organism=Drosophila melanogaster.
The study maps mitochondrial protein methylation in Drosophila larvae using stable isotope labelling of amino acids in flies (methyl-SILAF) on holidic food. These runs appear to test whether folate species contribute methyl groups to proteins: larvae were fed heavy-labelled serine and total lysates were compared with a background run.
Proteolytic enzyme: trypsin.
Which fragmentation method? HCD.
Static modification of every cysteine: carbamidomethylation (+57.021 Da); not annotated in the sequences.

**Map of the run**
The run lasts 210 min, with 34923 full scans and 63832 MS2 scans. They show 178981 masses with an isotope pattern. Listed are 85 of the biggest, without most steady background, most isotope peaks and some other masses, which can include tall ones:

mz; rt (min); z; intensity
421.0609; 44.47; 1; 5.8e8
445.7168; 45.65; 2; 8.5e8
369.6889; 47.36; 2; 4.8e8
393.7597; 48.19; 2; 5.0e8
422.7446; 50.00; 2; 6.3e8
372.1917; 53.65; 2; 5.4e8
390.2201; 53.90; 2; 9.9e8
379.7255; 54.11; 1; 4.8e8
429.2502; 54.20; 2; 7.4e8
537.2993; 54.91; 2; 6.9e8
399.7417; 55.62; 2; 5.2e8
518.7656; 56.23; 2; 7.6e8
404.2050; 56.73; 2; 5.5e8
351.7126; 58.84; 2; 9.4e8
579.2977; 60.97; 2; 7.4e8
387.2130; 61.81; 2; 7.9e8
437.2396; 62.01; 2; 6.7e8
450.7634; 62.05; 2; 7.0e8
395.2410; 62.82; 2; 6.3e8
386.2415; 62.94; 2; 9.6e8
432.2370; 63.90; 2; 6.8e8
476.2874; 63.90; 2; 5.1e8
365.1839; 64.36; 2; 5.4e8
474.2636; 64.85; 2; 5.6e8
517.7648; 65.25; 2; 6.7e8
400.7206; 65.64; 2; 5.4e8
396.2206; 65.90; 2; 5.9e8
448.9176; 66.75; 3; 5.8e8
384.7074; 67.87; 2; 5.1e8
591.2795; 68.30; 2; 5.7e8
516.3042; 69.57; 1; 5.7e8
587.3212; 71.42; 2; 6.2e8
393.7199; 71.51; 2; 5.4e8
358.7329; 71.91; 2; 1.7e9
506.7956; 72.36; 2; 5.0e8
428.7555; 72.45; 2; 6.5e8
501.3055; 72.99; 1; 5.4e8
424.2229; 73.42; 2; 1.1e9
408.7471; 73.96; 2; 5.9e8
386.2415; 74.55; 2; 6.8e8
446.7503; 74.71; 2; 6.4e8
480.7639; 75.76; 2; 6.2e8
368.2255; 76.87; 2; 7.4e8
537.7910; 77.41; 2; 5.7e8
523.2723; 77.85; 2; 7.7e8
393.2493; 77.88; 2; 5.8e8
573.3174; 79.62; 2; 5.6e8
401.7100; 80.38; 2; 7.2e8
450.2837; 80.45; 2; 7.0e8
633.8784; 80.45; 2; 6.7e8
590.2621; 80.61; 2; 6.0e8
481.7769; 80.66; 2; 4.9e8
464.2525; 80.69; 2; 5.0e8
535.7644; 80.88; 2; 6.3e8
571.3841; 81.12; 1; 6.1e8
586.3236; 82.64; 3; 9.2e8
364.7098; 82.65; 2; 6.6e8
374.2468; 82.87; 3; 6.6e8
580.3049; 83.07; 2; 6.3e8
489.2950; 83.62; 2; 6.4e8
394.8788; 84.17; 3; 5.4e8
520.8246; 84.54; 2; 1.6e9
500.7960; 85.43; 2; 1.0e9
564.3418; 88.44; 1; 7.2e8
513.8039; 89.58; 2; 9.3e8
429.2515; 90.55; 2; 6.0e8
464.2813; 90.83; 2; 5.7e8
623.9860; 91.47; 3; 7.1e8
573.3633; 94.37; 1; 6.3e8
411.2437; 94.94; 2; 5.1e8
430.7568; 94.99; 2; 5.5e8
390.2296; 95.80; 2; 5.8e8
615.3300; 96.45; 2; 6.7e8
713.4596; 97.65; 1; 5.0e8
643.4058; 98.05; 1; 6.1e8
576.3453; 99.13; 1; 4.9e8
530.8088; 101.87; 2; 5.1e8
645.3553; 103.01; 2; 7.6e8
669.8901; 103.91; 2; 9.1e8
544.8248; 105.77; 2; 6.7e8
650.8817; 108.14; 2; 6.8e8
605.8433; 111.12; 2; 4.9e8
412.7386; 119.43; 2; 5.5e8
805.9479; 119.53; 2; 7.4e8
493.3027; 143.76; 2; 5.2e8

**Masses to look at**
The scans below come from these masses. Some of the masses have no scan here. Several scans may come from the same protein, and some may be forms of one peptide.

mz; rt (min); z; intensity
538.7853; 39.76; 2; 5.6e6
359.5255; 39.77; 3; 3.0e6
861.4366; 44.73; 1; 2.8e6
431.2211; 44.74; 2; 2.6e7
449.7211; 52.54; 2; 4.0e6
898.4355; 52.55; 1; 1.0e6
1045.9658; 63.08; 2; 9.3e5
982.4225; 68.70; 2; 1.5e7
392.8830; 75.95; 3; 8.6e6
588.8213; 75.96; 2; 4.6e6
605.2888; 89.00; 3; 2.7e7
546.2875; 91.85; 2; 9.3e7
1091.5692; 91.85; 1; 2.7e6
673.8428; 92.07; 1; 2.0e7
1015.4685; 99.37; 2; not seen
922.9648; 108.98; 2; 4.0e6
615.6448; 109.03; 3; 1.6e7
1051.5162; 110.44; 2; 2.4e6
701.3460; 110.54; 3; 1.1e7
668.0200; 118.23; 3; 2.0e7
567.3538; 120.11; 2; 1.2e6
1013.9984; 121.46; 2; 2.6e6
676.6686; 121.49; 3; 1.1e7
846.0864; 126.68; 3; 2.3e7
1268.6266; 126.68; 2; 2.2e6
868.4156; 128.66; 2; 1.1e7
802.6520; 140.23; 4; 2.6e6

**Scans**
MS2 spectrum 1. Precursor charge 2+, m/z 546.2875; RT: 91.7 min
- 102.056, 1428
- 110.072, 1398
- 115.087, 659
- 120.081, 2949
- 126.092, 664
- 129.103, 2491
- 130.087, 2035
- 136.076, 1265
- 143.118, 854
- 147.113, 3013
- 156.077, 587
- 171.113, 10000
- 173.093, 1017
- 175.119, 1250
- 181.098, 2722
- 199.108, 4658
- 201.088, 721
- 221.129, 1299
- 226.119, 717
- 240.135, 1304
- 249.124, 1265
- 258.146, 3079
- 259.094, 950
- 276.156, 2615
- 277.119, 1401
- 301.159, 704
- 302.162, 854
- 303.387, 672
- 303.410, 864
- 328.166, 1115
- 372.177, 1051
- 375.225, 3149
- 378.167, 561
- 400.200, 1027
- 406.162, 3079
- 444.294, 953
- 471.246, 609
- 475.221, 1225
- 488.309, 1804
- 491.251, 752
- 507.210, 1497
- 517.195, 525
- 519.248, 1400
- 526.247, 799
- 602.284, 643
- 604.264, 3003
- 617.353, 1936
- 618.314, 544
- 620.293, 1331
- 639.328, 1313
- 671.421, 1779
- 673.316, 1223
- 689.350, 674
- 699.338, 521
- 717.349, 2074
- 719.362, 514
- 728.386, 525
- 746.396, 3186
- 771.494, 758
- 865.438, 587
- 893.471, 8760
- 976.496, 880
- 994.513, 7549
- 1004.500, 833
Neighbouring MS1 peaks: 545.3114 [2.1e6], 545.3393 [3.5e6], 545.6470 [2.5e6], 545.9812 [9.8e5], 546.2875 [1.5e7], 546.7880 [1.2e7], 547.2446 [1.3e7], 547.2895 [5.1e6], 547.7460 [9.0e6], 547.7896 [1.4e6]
ID: PTFEEIVEK
Probability: 0.99
Source protein: Acyl-CoA binding protein 6, isoform A (Acbp6, Q9VS21)
Fragment ions: y1 (147.113), y2 (276.156), y3 (375.225), y4 (488.309), y5 (617.353), y6 (746.396), y7 (893.471), y8 (994.513), b2 (199.108), b4 (475.221), b5 (604.264), b6 (717.349), y1-H2O (129.103), y1-NH3 (130.087), y2-H2O (258.146), y6-H2O (728.386), y8-H2O (976.496), b2-H2O (181.098), b3-H2O (328.166), b6-H2O (699.338), a2 (171.113), a6 (689.350), internal TF-CO (221.129), internal TF (249.124), internal EE (259.094), internal FE (277.119), internal EEI (372.177), internal TFE (378.167), internal FEE (406.162), internal EEIV (471.246), internal TFEE (507.210), internal FEEI (519.248), immonium E (102.056), immonium F (120.081)

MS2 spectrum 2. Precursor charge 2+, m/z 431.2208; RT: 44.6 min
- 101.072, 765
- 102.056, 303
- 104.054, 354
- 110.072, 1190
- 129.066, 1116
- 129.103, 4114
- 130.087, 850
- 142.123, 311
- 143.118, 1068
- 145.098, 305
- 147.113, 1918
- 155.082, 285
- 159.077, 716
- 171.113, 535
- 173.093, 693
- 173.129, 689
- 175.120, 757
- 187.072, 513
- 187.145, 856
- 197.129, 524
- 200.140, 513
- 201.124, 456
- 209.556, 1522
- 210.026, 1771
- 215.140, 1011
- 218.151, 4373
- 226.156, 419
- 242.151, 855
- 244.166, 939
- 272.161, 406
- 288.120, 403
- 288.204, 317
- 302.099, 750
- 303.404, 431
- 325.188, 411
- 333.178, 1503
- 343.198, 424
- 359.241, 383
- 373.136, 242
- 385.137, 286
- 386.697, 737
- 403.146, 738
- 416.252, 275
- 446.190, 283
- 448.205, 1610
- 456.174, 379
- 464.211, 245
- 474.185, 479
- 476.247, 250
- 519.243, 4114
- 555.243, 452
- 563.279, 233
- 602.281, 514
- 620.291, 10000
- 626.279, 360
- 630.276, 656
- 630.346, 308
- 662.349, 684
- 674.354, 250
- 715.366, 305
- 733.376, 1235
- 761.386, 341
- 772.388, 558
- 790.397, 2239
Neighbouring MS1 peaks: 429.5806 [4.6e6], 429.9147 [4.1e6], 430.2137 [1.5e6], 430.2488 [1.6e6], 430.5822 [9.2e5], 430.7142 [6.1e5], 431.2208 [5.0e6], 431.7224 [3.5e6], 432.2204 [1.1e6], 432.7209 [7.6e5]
ID: AGLTADDAK
Probability: 0.99
Source protein: Acyl-CoA binding protein 6, isoform A (Acbp6, Q9VS21)
Fragment ions: y1 (147.113), y2 (218.151), y3 (333.178), y4 (448.205), y5 (519.243), y6 (620.291), y7 (733.376), y8 (790.397), b2 (129.066), b3 (242.151), b4 (343.198), y1-H2O (129.103), y1-NH3 (130.087), y2-H2O (200.140), y2-NH3 (201.124), y6-H2O (602.281), y7-H2O (715.366), y8-H2O (772.388), y8-H2O(2+) (386.697), b4-H2O (325.188), b7-H2O (626.279), a2 (101.072), internal GL-CO (143.118), internal TA-CO (145.098), internal TA-H2O (155.082), internal AD-CO (159.077), internal GL (171.113), internal TA (173.093), internal AD (187.072), internal LT-CO (187.145), internal LT-H2O (197.129), internal LT (215.140), internal GLT (272.161), internal TAD (288.120), internal ADD (302.099), internal ADDA (373.136), internal TADD (403.146)

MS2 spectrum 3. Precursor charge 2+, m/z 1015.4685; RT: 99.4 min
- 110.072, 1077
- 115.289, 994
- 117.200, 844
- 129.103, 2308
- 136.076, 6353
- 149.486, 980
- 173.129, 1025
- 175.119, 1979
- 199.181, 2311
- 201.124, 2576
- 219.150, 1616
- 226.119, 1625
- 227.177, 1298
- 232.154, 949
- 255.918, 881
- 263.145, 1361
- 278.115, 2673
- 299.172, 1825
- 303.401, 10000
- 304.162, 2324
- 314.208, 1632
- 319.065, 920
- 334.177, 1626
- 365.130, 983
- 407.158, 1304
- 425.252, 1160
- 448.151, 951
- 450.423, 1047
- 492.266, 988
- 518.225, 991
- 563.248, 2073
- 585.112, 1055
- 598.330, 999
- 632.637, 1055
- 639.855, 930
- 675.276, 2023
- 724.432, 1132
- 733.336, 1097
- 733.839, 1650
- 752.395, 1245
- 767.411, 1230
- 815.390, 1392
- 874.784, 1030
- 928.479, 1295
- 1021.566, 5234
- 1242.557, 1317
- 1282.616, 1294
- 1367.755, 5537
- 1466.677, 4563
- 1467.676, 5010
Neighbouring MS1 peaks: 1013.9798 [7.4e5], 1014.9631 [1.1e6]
ID: not identified

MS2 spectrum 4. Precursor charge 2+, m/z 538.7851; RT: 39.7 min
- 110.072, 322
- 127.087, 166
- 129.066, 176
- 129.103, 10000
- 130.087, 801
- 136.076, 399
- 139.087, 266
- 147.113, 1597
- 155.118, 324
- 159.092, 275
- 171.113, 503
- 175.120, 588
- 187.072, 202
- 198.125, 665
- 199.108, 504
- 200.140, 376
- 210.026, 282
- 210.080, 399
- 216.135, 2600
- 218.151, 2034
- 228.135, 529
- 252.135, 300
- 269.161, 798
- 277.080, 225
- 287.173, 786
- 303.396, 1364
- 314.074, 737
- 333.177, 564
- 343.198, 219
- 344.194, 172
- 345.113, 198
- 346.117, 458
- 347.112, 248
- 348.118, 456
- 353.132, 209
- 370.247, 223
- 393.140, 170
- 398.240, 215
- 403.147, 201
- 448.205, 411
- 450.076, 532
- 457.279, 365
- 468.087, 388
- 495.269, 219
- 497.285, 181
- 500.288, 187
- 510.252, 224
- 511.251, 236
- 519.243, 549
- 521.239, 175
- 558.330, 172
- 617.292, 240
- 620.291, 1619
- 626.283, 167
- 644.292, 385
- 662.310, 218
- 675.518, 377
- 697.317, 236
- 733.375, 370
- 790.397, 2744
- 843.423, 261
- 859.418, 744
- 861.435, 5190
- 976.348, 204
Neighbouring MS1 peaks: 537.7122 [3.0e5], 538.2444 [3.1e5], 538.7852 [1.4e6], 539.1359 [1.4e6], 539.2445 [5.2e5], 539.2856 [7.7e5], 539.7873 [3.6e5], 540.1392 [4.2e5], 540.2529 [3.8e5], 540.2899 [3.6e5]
Relative to scan 2, this peptide measures about 215.13 Da heavier. The peaks in common include scan 2's y1, y2, y3, y4, y5, y6, y7 and y8. Shifted by that mass: that scan's b2 to 344.194 (b4 here), b3 to 457.279 (b5 here), b4 to 558.330 (b6 here).
ID: SKAGLTADDAK
Probability: 0.99
Source protein: Acyl-CoA binding protein 6, isoform A (Acbp6, Q9VS21)
Fragment ions: y1 (147.113), y2 (218.151), y3 (333.177), y4 (448.205), y5 (519.243), y6 (620.291), y7 (733.375), y8 (790.397), y9 (861.435), y10(2+) (495.269), b2 (216.135), b3 (287.173), b4 (344.194), b5 (457.279), b6 (558.330), b9 (859.418), y1-H2O (129.103), y1-NH3 (130.087), y2-H2O (200.140), y9-H2O (843.423), b2-H2O (198.125), b2-NH3 (199.108), b3-H2O (269.161), internal AG (129.066), internal GL (171.113), internal AD (187.072), internal AGLT (343.198), internal KAGL (370.247), internal TADD (403.147)

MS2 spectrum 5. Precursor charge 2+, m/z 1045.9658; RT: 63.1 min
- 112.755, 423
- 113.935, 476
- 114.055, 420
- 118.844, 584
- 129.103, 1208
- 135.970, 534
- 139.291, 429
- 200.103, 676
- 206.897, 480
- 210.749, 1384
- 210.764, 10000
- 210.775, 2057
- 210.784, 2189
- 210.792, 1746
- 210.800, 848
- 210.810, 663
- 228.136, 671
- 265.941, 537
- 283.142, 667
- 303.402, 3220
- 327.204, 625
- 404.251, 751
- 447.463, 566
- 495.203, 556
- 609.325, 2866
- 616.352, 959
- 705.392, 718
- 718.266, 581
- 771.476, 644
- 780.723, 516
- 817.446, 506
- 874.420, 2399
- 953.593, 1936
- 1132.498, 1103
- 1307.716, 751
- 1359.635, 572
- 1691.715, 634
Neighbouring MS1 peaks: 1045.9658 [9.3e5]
ID: QATVGDCNIEEPEDEEKK
Probability: 0.90
Source protein: Acyl-CoA binding protein 6, isoform A (Acbp6, Q9VS21)
Fragment ions: y3 (404.251), y7 (874.420), y9 (1132.498), y11 (1359.635), y14 (1691.715), b2 (200.103), y1-H2O (129.103), b3-H2O (283.142)

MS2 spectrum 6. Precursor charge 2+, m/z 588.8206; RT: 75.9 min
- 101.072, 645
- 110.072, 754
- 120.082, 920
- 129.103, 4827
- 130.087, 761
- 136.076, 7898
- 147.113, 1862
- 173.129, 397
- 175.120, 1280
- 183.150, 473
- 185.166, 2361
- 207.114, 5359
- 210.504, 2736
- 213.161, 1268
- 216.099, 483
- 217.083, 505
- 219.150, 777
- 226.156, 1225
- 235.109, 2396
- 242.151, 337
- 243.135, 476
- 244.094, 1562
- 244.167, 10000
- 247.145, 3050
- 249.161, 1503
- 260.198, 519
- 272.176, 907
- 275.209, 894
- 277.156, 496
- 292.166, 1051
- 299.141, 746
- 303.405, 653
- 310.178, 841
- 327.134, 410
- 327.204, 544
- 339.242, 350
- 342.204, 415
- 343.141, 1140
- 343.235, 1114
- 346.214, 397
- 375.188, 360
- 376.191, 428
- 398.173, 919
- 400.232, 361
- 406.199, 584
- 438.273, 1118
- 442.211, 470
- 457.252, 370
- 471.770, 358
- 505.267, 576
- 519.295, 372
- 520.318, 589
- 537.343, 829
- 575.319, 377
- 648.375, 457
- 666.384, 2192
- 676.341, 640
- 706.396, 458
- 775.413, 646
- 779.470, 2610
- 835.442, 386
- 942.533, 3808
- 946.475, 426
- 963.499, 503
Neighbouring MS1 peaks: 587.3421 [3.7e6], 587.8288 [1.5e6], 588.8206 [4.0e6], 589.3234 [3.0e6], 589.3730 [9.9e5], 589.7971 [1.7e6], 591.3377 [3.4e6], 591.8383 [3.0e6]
ID: AYYIEVYKK
Probability: 0.99
Source protein: Acyl-CoA binding protein 6, isoform A (Acbp6, Q9VS21)
Fragment ions: y1 (147.113), y2 (275.209), y3 (438.273), y4 (537.343), y5 (666.384), y6 (779.470), y7 (942.533), y7(2+) (471.770), b2 (235.109), b3 (398.173), y1-H2O (129.103), y1-NH3 (130.087), y4-NH3 (520.318), y5-H2O (648.375), a2 (207.114), internal IEV (342.204), internal YIE (406.199), internal YIEV (505.267), immonium Y (136.076)

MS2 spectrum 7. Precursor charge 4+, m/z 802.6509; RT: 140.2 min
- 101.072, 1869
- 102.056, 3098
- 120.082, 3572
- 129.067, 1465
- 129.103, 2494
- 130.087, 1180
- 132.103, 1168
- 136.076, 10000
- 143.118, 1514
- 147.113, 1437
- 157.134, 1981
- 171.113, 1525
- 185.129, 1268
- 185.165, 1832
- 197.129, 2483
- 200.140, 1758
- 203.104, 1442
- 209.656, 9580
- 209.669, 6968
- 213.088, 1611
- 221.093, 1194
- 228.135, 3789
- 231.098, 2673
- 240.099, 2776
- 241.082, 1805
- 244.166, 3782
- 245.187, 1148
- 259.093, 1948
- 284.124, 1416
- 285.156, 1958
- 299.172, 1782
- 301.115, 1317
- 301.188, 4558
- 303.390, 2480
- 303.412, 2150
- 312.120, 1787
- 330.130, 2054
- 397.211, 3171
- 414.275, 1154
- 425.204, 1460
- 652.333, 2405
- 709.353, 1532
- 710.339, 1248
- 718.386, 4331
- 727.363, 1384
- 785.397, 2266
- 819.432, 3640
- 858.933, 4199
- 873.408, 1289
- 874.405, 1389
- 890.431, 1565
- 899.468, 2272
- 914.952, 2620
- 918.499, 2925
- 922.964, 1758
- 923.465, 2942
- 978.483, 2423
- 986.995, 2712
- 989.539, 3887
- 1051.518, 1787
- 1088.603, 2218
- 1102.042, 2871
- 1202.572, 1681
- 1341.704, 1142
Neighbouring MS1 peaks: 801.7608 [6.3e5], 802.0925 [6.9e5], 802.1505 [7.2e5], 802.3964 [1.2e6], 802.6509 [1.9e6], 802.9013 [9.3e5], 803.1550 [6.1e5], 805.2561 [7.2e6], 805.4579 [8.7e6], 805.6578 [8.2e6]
ID: EEAINLGYLTEQQFNDWVRPEQMLGPK via the M+2 peak
Probability: 0.99
Source protein: fumarate hydratase (Fum1, Q8SXM1)
Fragment ions: y1 (147.113), y2 (244.166), y3 (301.188), y4 (414.275), y8 (899.468), y13(2+) (785.397), y14(2+) (858.933), y15(2+) (922.964), y16(2+) (986.995), y17(2+) (1051.518), y18(2+) (1102.042), b2 (259.093), b3 (330.130), b7 (727.363), b8 (890.431), y1-H2O (129.103), y1-NH3 (130.087), y16-NH3(2+) (978.483), b2-H2O (241.082), b3-H2O (312.120), b4-H2O (425.204), b6-H2O (652.333), b7-H2O (709.353), b7-NH3 (710.339), b8-NH3 (873.408), a1 (102.056), a2 (231.098), internal LG-CO (143.118), internal AI-CO (157.134), internal LG (171.113), internal AI (185.129), internal IN-CO (200.140), internal GY (221.093), internal IN (228.135), internal NLG (285.156), internal AIN (299.172), immonium Q (101.072), immonium F (120.082), immonium Y (136.076), b8-NH3 13C (874.405), y15(2+) 13C (923.465)

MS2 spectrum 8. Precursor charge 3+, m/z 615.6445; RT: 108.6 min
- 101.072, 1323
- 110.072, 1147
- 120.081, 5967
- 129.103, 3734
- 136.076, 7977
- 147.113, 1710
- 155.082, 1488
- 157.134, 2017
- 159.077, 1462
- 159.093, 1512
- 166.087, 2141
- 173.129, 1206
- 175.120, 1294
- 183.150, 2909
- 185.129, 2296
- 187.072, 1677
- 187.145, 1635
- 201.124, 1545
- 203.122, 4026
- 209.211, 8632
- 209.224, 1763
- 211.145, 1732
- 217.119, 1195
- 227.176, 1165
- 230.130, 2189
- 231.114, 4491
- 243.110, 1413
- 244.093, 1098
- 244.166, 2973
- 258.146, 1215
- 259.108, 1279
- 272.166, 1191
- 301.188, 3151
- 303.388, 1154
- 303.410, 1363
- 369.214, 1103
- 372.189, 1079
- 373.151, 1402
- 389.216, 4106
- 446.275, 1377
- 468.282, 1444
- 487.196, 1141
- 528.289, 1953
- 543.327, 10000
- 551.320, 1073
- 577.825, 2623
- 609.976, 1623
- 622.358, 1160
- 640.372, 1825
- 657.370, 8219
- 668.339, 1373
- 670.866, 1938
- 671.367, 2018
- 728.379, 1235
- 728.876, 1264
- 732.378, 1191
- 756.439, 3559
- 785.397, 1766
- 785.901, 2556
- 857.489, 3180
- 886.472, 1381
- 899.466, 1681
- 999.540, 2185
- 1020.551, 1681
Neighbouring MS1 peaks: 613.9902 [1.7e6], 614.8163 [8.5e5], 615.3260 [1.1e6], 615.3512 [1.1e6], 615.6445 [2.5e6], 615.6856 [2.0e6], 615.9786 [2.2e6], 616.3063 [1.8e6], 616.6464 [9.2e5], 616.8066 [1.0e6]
ID: QFNDWVRPEQMLGPK
Probability: 0.99
Source protein: fumarate hydratase (Fum1, Q8SXM1)
Fragment ions: y1 (147.113), y2 (244.166), y3 (301.188), y8 (899.466), y9(2+) (528.289), y10(2+) (577.825), y11(2+) (670.866), y12(2+) (728.379), y13(2+) (785.397), y1-H2O (129.103), b2-NH3 (259.108), b3-NH3 (373.151), b4-H2O (487.196), a1 (101.072), parent-NH3(3+) (609.976), immonium F (120.081), immonium W (159.093), y11(2+) 13C (671.367), y12(2+) 13C (728.876), y13(2+) 13C (785.901)

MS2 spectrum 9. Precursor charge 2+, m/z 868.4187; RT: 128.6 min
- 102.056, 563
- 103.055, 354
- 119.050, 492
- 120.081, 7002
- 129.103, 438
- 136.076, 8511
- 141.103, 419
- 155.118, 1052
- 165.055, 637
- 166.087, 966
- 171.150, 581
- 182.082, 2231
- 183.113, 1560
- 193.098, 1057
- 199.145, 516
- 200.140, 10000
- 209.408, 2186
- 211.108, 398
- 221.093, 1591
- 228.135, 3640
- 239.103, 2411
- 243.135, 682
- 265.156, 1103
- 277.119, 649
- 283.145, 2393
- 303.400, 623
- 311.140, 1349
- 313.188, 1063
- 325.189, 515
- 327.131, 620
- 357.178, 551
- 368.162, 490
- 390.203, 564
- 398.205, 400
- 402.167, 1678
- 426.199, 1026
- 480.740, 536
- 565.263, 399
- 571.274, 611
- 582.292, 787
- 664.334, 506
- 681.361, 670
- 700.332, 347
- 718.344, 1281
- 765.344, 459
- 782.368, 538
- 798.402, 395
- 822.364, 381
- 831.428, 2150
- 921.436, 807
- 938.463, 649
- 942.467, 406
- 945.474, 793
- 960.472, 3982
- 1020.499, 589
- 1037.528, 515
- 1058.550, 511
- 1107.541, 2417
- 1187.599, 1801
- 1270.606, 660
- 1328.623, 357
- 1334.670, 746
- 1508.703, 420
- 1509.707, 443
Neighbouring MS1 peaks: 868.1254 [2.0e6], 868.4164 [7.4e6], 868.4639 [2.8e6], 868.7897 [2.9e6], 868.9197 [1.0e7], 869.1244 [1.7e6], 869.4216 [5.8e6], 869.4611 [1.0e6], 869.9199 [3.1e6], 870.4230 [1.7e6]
ID: NLPSKEEFLEFYGY
Probability: 0.99
Source protein: Acyl-CoA binding protein 6, isoform A (Acbp6, Q9VS21)
Fragment ions: y1 (182.082), y2 (239.103), y3 (402.167), y12 (1508.703), b2 (228.135), b3 (325.189), b7 (798.402), b8 (945.474), b9 (1058.550), b10 (1187.599), b11 (1334.670), y2-H2O (221.093), b2-NH3 (211.108), a2 (200.140), internal LE (243.135), internal EF (277.119), internal FY-CO (283.145), internal FY (311.140), internal PSK (313.188), internal FYG (368.162), internal EFL (390.203), internal PSKEE (571.274), internal PSKEEF (718.344), immonium E (102.056), immonium F (120.081), immonium Y (136.076), y12 13C (1509.707)

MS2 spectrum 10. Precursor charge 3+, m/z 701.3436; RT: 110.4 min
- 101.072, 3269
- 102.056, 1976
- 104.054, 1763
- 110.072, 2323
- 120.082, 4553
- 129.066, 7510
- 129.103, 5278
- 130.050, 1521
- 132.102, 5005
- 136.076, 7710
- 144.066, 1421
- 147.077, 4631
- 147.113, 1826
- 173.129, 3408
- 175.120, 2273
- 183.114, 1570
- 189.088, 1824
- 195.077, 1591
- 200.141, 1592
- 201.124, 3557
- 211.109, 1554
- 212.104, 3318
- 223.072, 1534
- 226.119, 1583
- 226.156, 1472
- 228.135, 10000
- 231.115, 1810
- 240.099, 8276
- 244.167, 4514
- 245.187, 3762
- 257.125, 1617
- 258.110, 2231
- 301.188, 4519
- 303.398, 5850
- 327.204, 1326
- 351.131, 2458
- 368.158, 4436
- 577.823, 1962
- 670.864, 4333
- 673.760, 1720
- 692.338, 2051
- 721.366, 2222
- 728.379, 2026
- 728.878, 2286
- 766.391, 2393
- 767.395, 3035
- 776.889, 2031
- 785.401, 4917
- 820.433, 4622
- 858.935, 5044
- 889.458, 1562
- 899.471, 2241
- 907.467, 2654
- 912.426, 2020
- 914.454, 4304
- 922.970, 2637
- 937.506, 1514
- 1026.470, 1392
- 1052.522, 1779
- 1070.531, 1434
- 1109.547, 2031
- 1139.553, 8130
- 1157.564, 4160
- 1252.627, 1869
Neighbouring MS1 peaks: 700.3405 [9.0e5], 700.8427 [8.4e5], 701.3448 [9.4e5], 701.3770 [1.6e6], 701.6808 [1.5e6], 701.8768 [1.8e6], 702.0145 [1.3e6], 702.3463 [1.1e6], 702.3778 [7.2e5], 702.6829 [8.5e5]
Compared with scan 8, this peptide measures about 257.10 Da heavier. Recurring here: that scan's y1, y2, y3, y8, y10(2+), y11(2+), y12(2+) and y13(2+).
ID: EQQFNDWVRPEQMLGPK
Probability: 0.99
Source protein: fumarate hydratase (Fum1, Q8SXM1)
Fragment ions: y1 (147.113), y2 (244.167), y3 (301.188), y8 (899.471), y10(2+) (577.823), y11(2+) (670.864), y12(2+) (728.379), y13(2+) (785.401), y14(2+) (858.935), y15(2+) (922.970), b2 (258.110), y1-H2O (129.103), y2-H2O (226.156), y13-NH3(2+) (776.889), y15-NH3(2+) (914.454), b2-H2O (240.099), b3-H2O (368.158), a1 (102.056), immonium Q (101.072), immonium M (104.054), immonium F (120.082), y12(2+) 13C (728.878)

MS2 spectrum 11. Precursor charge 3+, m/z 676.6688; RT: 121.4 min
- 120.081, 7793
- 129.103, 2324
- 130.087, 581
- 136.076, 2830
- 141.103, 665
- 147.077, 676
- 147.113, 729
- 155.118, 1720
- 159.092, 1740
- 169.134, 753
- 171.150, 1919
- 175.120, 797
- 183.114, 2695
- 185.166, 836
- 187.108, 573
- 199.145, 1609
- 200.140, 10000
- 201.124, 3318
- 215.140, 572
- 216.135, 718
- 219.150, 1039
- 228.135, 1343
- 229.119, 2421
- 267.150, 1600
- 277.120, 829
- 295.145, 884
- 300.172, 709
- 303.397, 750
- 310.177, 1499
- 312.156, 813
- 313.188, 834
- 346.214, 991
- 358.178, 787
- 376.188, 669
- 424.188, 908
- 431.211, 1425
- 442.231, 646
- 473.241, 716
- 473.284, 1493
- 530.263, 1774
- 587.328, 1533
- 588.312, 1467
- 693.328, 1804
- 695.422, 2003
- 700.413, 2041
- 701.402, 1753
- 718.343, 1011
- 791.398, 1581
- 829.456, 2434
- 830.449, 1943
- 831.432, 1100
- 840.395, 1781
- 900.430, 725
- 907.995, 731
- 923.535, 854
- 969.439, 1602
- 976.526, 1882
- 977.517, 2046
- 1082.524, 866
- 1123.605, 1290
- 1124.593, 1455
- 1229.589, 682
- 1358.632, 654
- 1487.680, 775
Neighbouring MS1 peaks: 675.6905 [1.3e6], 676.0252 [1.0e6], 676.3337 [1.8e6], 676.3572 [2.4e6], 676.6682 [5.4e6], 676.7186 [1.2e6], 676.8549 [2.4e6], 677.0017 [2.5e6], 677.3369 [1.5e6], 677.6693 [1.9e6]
ID: NLPSKEEFLEFYGYYK via the M+1 peak
Probability: 0.99
Source protein: Acyl-CoA binding protein 6, isoform A (Acbp6, Q9VS21)
Fragment ions: y1 (147.113), y2 (310.177), y3 (473.241), y4 (530.263), y5 (693.328), y6 (840.395), y7 (969.439), y8 (1082.524), y9 (1229.589), y10 (1358.632), y11 (1487.680), y14(2+) (900.430), b2 (228.135), y1-H2O (129.103), y1-NH3 (130.087), y2-NH3(2+) (147.077), a2 (200.140), internal PSK (313.188), internal PSKE (442.231), internal PSKEEF (718.343), immonium F (120.081), immonium Y (136.076)

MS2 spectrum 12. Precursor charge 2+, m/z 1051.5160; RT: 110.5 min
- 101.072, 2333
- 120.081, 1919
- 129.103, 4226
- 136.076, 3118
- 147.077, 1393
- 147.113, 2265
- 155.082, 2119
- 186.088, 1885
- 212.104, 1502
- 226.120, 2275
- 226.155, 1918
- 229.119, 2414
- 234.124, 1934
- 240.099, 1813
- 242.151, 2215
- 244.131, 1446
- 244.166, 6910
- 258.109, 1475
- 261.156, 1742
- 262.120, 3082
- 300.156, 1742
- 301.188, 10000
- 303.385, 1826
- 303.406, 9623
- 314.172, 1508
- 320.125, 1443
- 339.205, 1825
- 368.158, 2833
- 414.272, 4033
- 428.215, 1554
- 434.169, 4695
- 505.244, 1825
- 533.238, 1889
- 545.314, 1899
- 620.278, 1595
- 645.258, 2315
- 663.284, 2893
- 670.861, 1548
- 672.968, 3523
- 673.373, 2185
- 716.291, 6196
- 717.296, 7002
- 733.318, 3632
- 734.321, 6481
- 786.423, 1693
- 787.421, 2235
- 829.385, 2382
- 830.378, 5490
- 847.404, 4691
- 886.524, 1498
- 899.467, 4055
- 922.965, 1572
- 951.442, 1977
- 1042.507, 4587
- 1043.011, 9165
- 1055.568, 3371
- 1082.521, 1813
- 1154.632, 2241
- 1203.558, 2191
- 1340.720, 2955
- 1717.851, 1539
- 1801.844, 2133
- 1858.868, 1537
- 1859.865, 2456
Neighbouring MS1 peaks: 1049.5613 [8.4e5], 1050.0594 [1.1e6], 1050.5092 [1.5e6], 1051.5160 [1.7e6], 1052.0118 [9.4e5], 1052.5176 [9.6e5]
Same neutral mass as scan 10, in a different charge state and at about the same time. Shared peaks include scan 10's b2, y1, y2, y3, y8, y11(2+) and y15(2+).
ID: EQQFNDWVRPEQMLGPK
Probability: 0.99
Source protein: fumarate hydratase (Fum1, Q8SXM1)
Fragment ions: y1 (147.113), y2 (244.166), y3 (301.188), y4 (414.272), y5 (545.314), y6 (673.373), y8 (899.467), y9 (1055.568), y10 (1154.632), y11 (1340.720), y11(2+) (670.861), y15(2+) (922.965), b2 (258.109), b4 (533.238), b9 (1203.558), b14 (1801.844), b15 (1858.868), y1-H2O (129.103), y2-H2O (226.155), b2-H2O (240.099), b3-H2O (368.158), a4 (505.244), parent-H2O(2+) (1042.507), parent-NH3(2+) (1043.011), immonium Q (101.072), immonium F (120.081), b15 13C (1859.865)

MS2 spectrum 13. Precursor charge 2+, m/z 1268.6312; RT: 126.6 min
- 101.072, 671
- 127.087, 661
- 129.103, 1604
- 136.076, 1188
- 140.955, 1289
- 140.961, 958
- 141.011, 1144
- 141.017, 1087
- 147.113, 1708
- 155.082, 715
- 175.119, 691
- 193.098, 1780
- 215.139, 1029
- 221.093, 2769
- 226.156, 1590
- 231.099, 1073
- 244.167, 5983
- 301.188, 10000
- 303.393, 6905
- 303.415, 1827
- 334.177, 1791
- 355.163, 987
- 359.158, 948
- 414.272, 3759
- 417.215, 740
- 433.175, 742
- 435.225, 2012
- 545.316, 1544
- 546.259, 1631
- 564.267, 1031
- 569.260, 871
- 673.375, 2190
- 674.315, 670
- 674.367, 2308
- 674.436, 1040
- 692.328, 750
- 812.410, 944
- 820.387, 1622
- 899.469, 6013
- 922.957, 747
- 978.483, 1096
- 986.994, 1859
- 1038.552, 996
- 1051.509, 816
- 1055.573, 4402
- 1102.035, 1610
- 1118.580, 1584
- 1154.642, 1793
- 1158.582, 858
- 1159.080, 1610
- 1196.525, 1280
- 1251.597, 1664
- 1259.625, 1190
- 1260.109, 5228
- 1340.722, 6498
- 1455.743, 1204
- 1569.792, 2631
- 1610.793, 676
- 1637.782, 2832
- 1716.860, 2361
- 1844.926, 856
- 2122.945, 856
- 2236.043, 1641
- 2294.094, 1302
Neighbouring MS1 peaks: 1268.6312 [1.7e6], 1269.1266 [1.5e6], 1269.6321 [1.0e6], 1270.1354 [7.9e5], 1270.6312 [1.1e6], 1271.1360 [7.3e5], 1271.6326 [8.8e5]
Against scan 12, the neutral mass is about 434.23 Da heavier. Shared peaks include that scan's y4, y5, y6, y8, y9, y10, y11 and y15(2+). Shifted by that mass: that scan's b2 to 692.328 (b6 here), b9 to 1637.782 (b13 here), b14 to 2236.043 (b18 here).
ID: GYLTEQQFNDWVRPEQMLGPK
Probability: 0.90
Source protein: fumarate hydratase (Fum1, Q8SXM1)
Fragment ions: y1 (147.113), y2 (244.167), y3 (301.188), y4 (414.272), y5 (545.316), y6 (673.375), y8 (899.469), y9 (1055.573), y10 (1154.642), y11 (1340.722), y12 (1455.743), y13 (1569.792), y14 (1716.860), y15 (1844.926), y15(2+) (922.957), y16(2+) (986.994), y17(2+) (1051.509), y18(2+) (1102.035), y19(2+) (1158.582), b2 (221.093), b3 (334.177), b4 (435.225), b5 (564.267), b6 (692.328), b7 (820.387), b10 (1196.525), b13 (1637.782), b18 (2236.043), y1-H2O (129.103), y2-H2O (226.156), y9-NH3 (1038.552), y16-NH3(2+) (978.483), b4-H2O (417.215), b5-H2O (546.259), b6-H2O (674.315), a2 (193.098), parent-H2O(2+) (1259.625), parent-NH3(2+) (1260.109), internal GP-CO (127.087), internal GP (155.082), internal LT (215.139), internal TE (231.099), internal PEQ (355.163), internal TEQ (359.158), immonium Q (101.072), immonium Y (136.076), y19(2+) 13C (1159.080)

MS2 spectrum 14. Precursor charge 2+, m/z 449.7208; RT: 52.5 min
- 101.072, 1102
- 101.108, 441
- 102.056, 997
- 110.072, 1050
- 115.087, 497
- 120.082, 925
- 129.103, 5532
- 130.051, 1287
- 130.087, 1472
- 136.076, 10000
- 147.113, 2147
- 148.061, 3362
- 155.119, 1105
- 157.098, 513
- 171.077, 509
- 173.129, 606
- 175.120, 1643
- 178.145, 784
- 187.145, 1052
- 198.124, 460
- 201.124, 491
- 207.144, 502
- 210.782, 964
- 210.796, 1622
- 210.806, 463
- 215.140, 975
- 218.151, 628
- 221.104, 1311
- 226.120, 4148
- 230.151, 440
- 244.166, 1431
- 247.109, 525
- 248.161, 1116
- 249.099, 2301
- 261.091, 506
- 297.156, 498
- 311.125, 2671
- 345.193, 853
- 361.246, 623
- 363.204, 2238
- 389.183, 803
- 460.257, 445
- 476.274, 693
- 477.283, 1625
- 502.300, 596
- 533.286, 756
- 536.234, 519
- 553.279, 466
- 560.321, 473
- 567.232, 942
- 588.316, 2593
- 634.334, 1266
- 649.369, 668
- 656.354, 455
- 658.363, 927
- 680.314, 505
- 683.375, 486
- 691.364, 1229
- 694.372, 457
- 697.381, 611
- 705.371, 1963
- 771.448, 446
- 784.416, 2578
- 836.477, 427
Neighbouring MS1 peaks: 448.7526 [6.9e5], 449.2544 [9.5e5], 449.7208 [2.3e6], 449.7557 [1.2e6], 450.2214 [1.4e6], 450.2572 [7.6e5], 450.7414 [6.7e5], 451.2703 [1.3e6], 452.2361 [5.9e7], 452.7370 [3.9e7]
ID: KYAPQYE
Probability: 0.95
Source protein: Acyl-CoA binding protein 6, isoform A (Acbp6, Q9VS21)
Fragment ions: y1 (148.061), y2 (311.125), y4 (536.234), b3 (363.204), b4 (460.257), b5 (588.316), y1-H2O (130.051), b3-H2O (345.193), a1 (101.108), a5 (560.321), internal APQ (297.156), internal PQY (389.183), immonium Q (101.072), immonium E (102.056), immonium Y (136.076)

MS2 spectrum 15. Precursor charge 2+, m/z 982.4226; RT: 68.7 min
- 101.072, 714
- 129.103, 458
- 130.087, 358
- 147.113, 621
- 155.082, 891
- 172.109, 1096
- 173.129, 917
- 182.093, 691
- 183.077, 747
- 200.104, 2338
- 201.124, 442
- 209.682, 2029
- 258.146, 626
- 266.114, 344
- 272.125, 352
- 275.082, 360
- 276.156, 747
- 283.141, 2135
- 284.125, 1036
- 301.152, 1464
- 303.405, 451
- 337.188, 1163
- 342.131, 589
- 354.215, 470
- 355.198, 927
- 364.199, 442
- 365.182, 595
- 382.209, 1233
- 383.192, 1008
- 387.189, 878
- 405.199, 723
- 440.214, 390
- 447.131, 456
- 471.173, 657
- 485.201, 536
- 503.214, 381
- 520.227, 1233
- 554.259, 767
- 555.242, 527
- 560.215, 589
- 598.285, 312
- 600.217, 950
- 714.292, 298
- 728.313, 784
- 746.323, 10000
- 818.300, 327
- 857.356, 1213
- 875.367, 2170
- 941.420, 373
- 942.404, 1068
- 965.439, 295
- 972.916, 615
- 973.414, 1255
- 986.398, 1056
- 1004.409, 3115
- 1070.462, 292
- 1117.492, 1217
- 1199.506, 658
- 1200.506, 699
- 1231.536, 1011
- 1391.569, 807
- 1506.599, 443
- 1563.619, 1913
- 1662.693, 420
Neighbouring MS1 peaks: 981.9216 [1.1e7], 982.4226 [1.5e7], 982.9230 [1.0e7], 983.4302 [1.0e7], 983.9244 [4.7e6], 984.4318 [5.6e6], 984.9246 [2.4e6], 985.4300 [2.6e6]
ID: QATVGDCNIEEPEDEEK via the M+1 peak
Probability: 0.99
Source protein: Acyl-CoA binding protein 6, isoform A (Acbp6, Q9VS21)
Fragment ions: y1 (147.113), y2 (276.156), y3 (405.199), y4 (520.227), y6 (746.323), y7 (875.367), y8 (1004.409), y9 (1117.492), y10 (1231.536), y11 (1391.569), y12 (1506.599), y13 (1563.619), y14 (1662.693), b2 (200.104), b3 (301.152), y1-H2O (129.103), y1-NH3 (130.087), y2-H2O (258.146), y3-H2O (387.189), y6-H2O (728.313), y7-H2O (857.356), y8-H2O (986.398), b2-H2O (182.093), b2-NH3 (183.077), b3-H2O (283.141), b3-NH3 (284.125), b4-H2O (382.209), b4-NH3 (383.192), b5-NH3 (440.214), b6-H2O (554.259), b6-NH3 (555.242), b7-H2O (714.292), b9-H2O (941.420), b9-NH3 (942.404), b10-H2O (1070.462), b11-H2O (1199.506), a1 (101.072), a2 (172.109), parent-H2O(2+) (972.916), parent-NH3(2+) (973.414), internal TV-CO (173.129), internal TV (201.124), internal VGD (272.125), internal CN (275.082), internal PED (342.131), internal GDCN (447.131), internal EPED (471.173), internal PEDEE (600.217), b11-H2O 13C (1200.506)

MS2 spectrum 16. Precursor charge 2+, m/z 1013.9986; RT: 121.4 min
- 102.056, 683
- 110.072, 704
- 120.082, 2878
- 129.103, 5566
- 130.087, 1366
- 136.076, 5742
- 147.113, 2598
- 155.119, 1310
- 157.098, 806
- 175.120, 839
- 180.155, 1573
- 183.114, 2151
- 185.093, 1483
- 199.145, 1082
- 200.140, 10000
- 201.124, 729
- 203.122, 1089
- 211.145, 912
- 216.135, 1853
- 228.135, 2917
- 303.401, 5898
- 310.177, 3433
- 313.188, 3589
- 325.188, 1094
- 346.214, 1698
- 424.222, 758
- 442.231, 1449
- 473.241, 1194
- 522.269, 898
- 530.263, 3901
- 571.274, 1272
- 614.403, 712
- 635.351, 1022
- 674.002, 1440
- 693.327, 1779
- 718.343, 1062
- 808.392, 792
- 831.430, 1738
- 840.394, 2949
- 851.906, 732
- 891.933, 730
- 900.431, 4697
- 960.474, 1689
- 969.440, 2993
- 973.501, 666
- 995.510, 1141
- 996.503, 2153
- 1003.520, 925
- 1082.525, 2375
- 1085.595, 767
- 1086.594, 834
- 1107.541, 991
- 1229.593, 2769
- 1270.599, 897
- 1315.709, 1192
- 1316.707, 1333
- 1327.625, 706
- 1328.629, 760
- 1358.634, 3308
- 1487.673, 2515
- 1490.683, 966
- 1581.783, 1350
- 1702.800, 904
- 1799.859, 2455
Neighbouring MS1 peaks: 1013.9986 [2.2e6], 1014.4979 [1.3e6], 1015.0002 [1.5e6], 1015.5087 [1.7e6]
Against scan 9, this peptide measures about 291.16 Da heavier. Recurring here: scan 9's b2 and b3. Moved by the same mass: that scan's y1 to 473.241 (y3 here), y2 to 530.263 (y4 here), y3 to 693.327 (y5 here), y12 to 1799.859 (y14 here).
ID: NLPSKEEFLEFYGYYK
Probability: 0.99
Source protein: Acyl-CoA binding protein 6, isoform A (Acbp6, Q9VS21)
Fragment ions: y1 (147.113), y2 (310.177), y3 (473.241), y4 (530.263), y5 (693.327), y6 (840.394), y7 (969.440), y8 (1082.525), y9 (1229.593), y10 (1358.634), y11 (1487.673), y12(2+) (808.392), y13 (1702.800), y13(2+) (851.906), y14 (1799.859), y14(2+) (900.431), b2 (228.135), b3 (325.188), y1-H2O (129.103), y1-NH3 (130.087), a2 (200.140), internal PS-CO (157.098), internal PS (185.093), internal LP (211.145), internal SK (216.135), internal PSK (313.188), internal PSKE (442.231), internal PSKEE (571.274), internal PSKEEF (718.343), immonium E (102.056), immonium F (120.082), immonium Y (136.076)

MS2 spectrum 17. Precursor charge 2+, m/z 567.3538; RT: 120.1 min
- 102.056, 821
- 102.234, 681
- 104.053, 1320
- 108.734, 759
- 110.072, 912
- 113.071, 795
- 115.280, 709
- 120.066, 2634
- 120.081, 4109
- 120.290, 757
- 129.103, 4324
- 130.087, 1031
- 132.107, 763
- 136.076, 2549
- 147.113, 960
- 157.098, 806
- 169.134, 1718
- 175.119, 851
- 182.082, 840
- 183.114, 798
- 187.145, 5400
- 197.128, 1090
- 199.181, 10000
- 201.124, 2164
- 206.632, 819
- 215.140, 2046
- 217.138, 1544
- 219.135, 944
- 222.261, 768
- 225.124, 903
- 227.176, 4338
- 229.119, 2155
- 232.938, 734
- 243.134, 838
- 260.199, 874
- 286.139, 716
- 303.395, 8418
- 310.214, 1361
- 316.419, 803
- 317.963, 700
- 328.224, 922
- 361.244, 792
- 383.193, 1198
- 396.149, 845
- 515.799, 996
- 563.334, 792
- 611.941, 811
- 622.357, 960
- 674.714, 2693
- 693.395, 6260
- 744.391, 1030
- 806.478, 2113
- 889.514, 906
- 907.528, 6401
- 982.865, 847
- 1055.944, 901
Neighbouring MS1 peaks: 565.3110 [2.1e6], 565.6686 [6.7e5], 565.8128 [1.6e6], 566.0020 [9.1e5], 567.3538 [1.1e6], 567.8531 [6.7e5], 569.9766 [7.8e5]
ID: LLTIAFNTLK
Probability: 0.99
Source protein: Large ribosomal subunit protein eL14 (RpL14, P55841)
Fragment ions: y1 (147.113), y2 (260.199), y3 (361.244), y5 (622.357), y6 (693.395), y7 (806.478), y8 (907.528), b2 (227.176), b3 (328.224), y1-H2O (129.103), y1-NH3 (130.087), y8-H2O (889.514), b3-H2O (310.214), a2 (199.181), immonium F (120.081)

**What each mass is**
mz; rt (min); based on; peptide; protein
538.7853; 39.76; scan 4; SKAGLTADDAK; Acbp6
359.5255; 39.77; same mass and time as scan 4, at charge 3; SKAGLTADDAK; Acbp6
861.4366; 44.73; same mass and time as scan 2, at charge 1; AGLTADDAK; Acbp6
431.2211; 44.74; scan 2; AGLTADDAK; Acbp6
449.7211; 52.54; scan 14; KYAPQYE; Acbp6
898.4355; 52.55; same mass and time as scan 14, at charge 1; KYAPQYE; Acbp6
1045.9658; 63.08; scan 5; QATVGDCNIEEPEDEEKK; Acbp6
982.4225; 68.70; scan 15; QATVGDCNIEEPEDEEK via the M+1 peak; Acbp6
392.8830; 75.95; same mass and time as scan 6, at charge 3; AYYIEVYKK; Acbp6
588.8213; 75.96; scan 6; AYYIEVYKK; Acbp6
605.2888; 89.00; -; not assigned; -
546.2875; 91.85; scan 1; PTFEEIVEK; Acbp6
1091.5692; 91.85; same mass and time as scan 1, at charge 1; PTFEEIVEK; Acbp6
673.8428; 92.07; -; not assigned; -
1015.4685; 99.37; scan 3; not assigned; -
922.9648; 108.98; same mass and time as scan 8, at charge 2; QFNDWVRPEQMLGPK; Fum1
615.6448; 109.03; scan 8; QFNDWVRPEQMLGPK; Fum1
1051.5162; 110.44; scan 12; EQQFNDWVRPEQMLGPK; Fum1
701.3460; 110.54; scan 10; EQQFNDWVRPEQMLGPK; Fum1
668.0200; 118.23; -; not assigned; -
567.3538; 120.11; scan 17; LLTIAFNTLK; RpL14
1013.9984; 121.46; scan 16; NLPSKEEFLEFYGYYK; Acbp6
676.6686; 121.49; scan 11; NLPSKEEFLEFYGYYK via the M+1 peak; Acbp6
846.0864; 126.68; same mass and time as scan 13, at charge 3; GYLTEQQFNDWVRPEQMLGPK; Fum1
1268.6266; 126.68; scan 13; GYLTEQQFNDWVRPEQMLGPK; Fum1
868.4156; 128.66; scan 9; NLPSKEEFLEFYGY; Acbp6
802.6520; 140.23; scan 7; EEAINLGYLTEQQFNDWVRPEQMLGPK via the M+2 peak; Fum1

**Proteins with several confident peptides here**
- Scans 1, 2, 4, 5, 6, 9, 11, 14, 15 and 16: 9 peptides of Acyl-CoA binding protein 6, isoform A (Acbp6, Q9VS21). These scans cover residues 2-10, 16-49 and 57-82 of its 82 residues.
- Scans 7, 8, 10, 12 and 13: 4 peptides of fumarate hydratase (Fum1, Q8SXM1). These scans cover residues 469-495 of its 495 residues.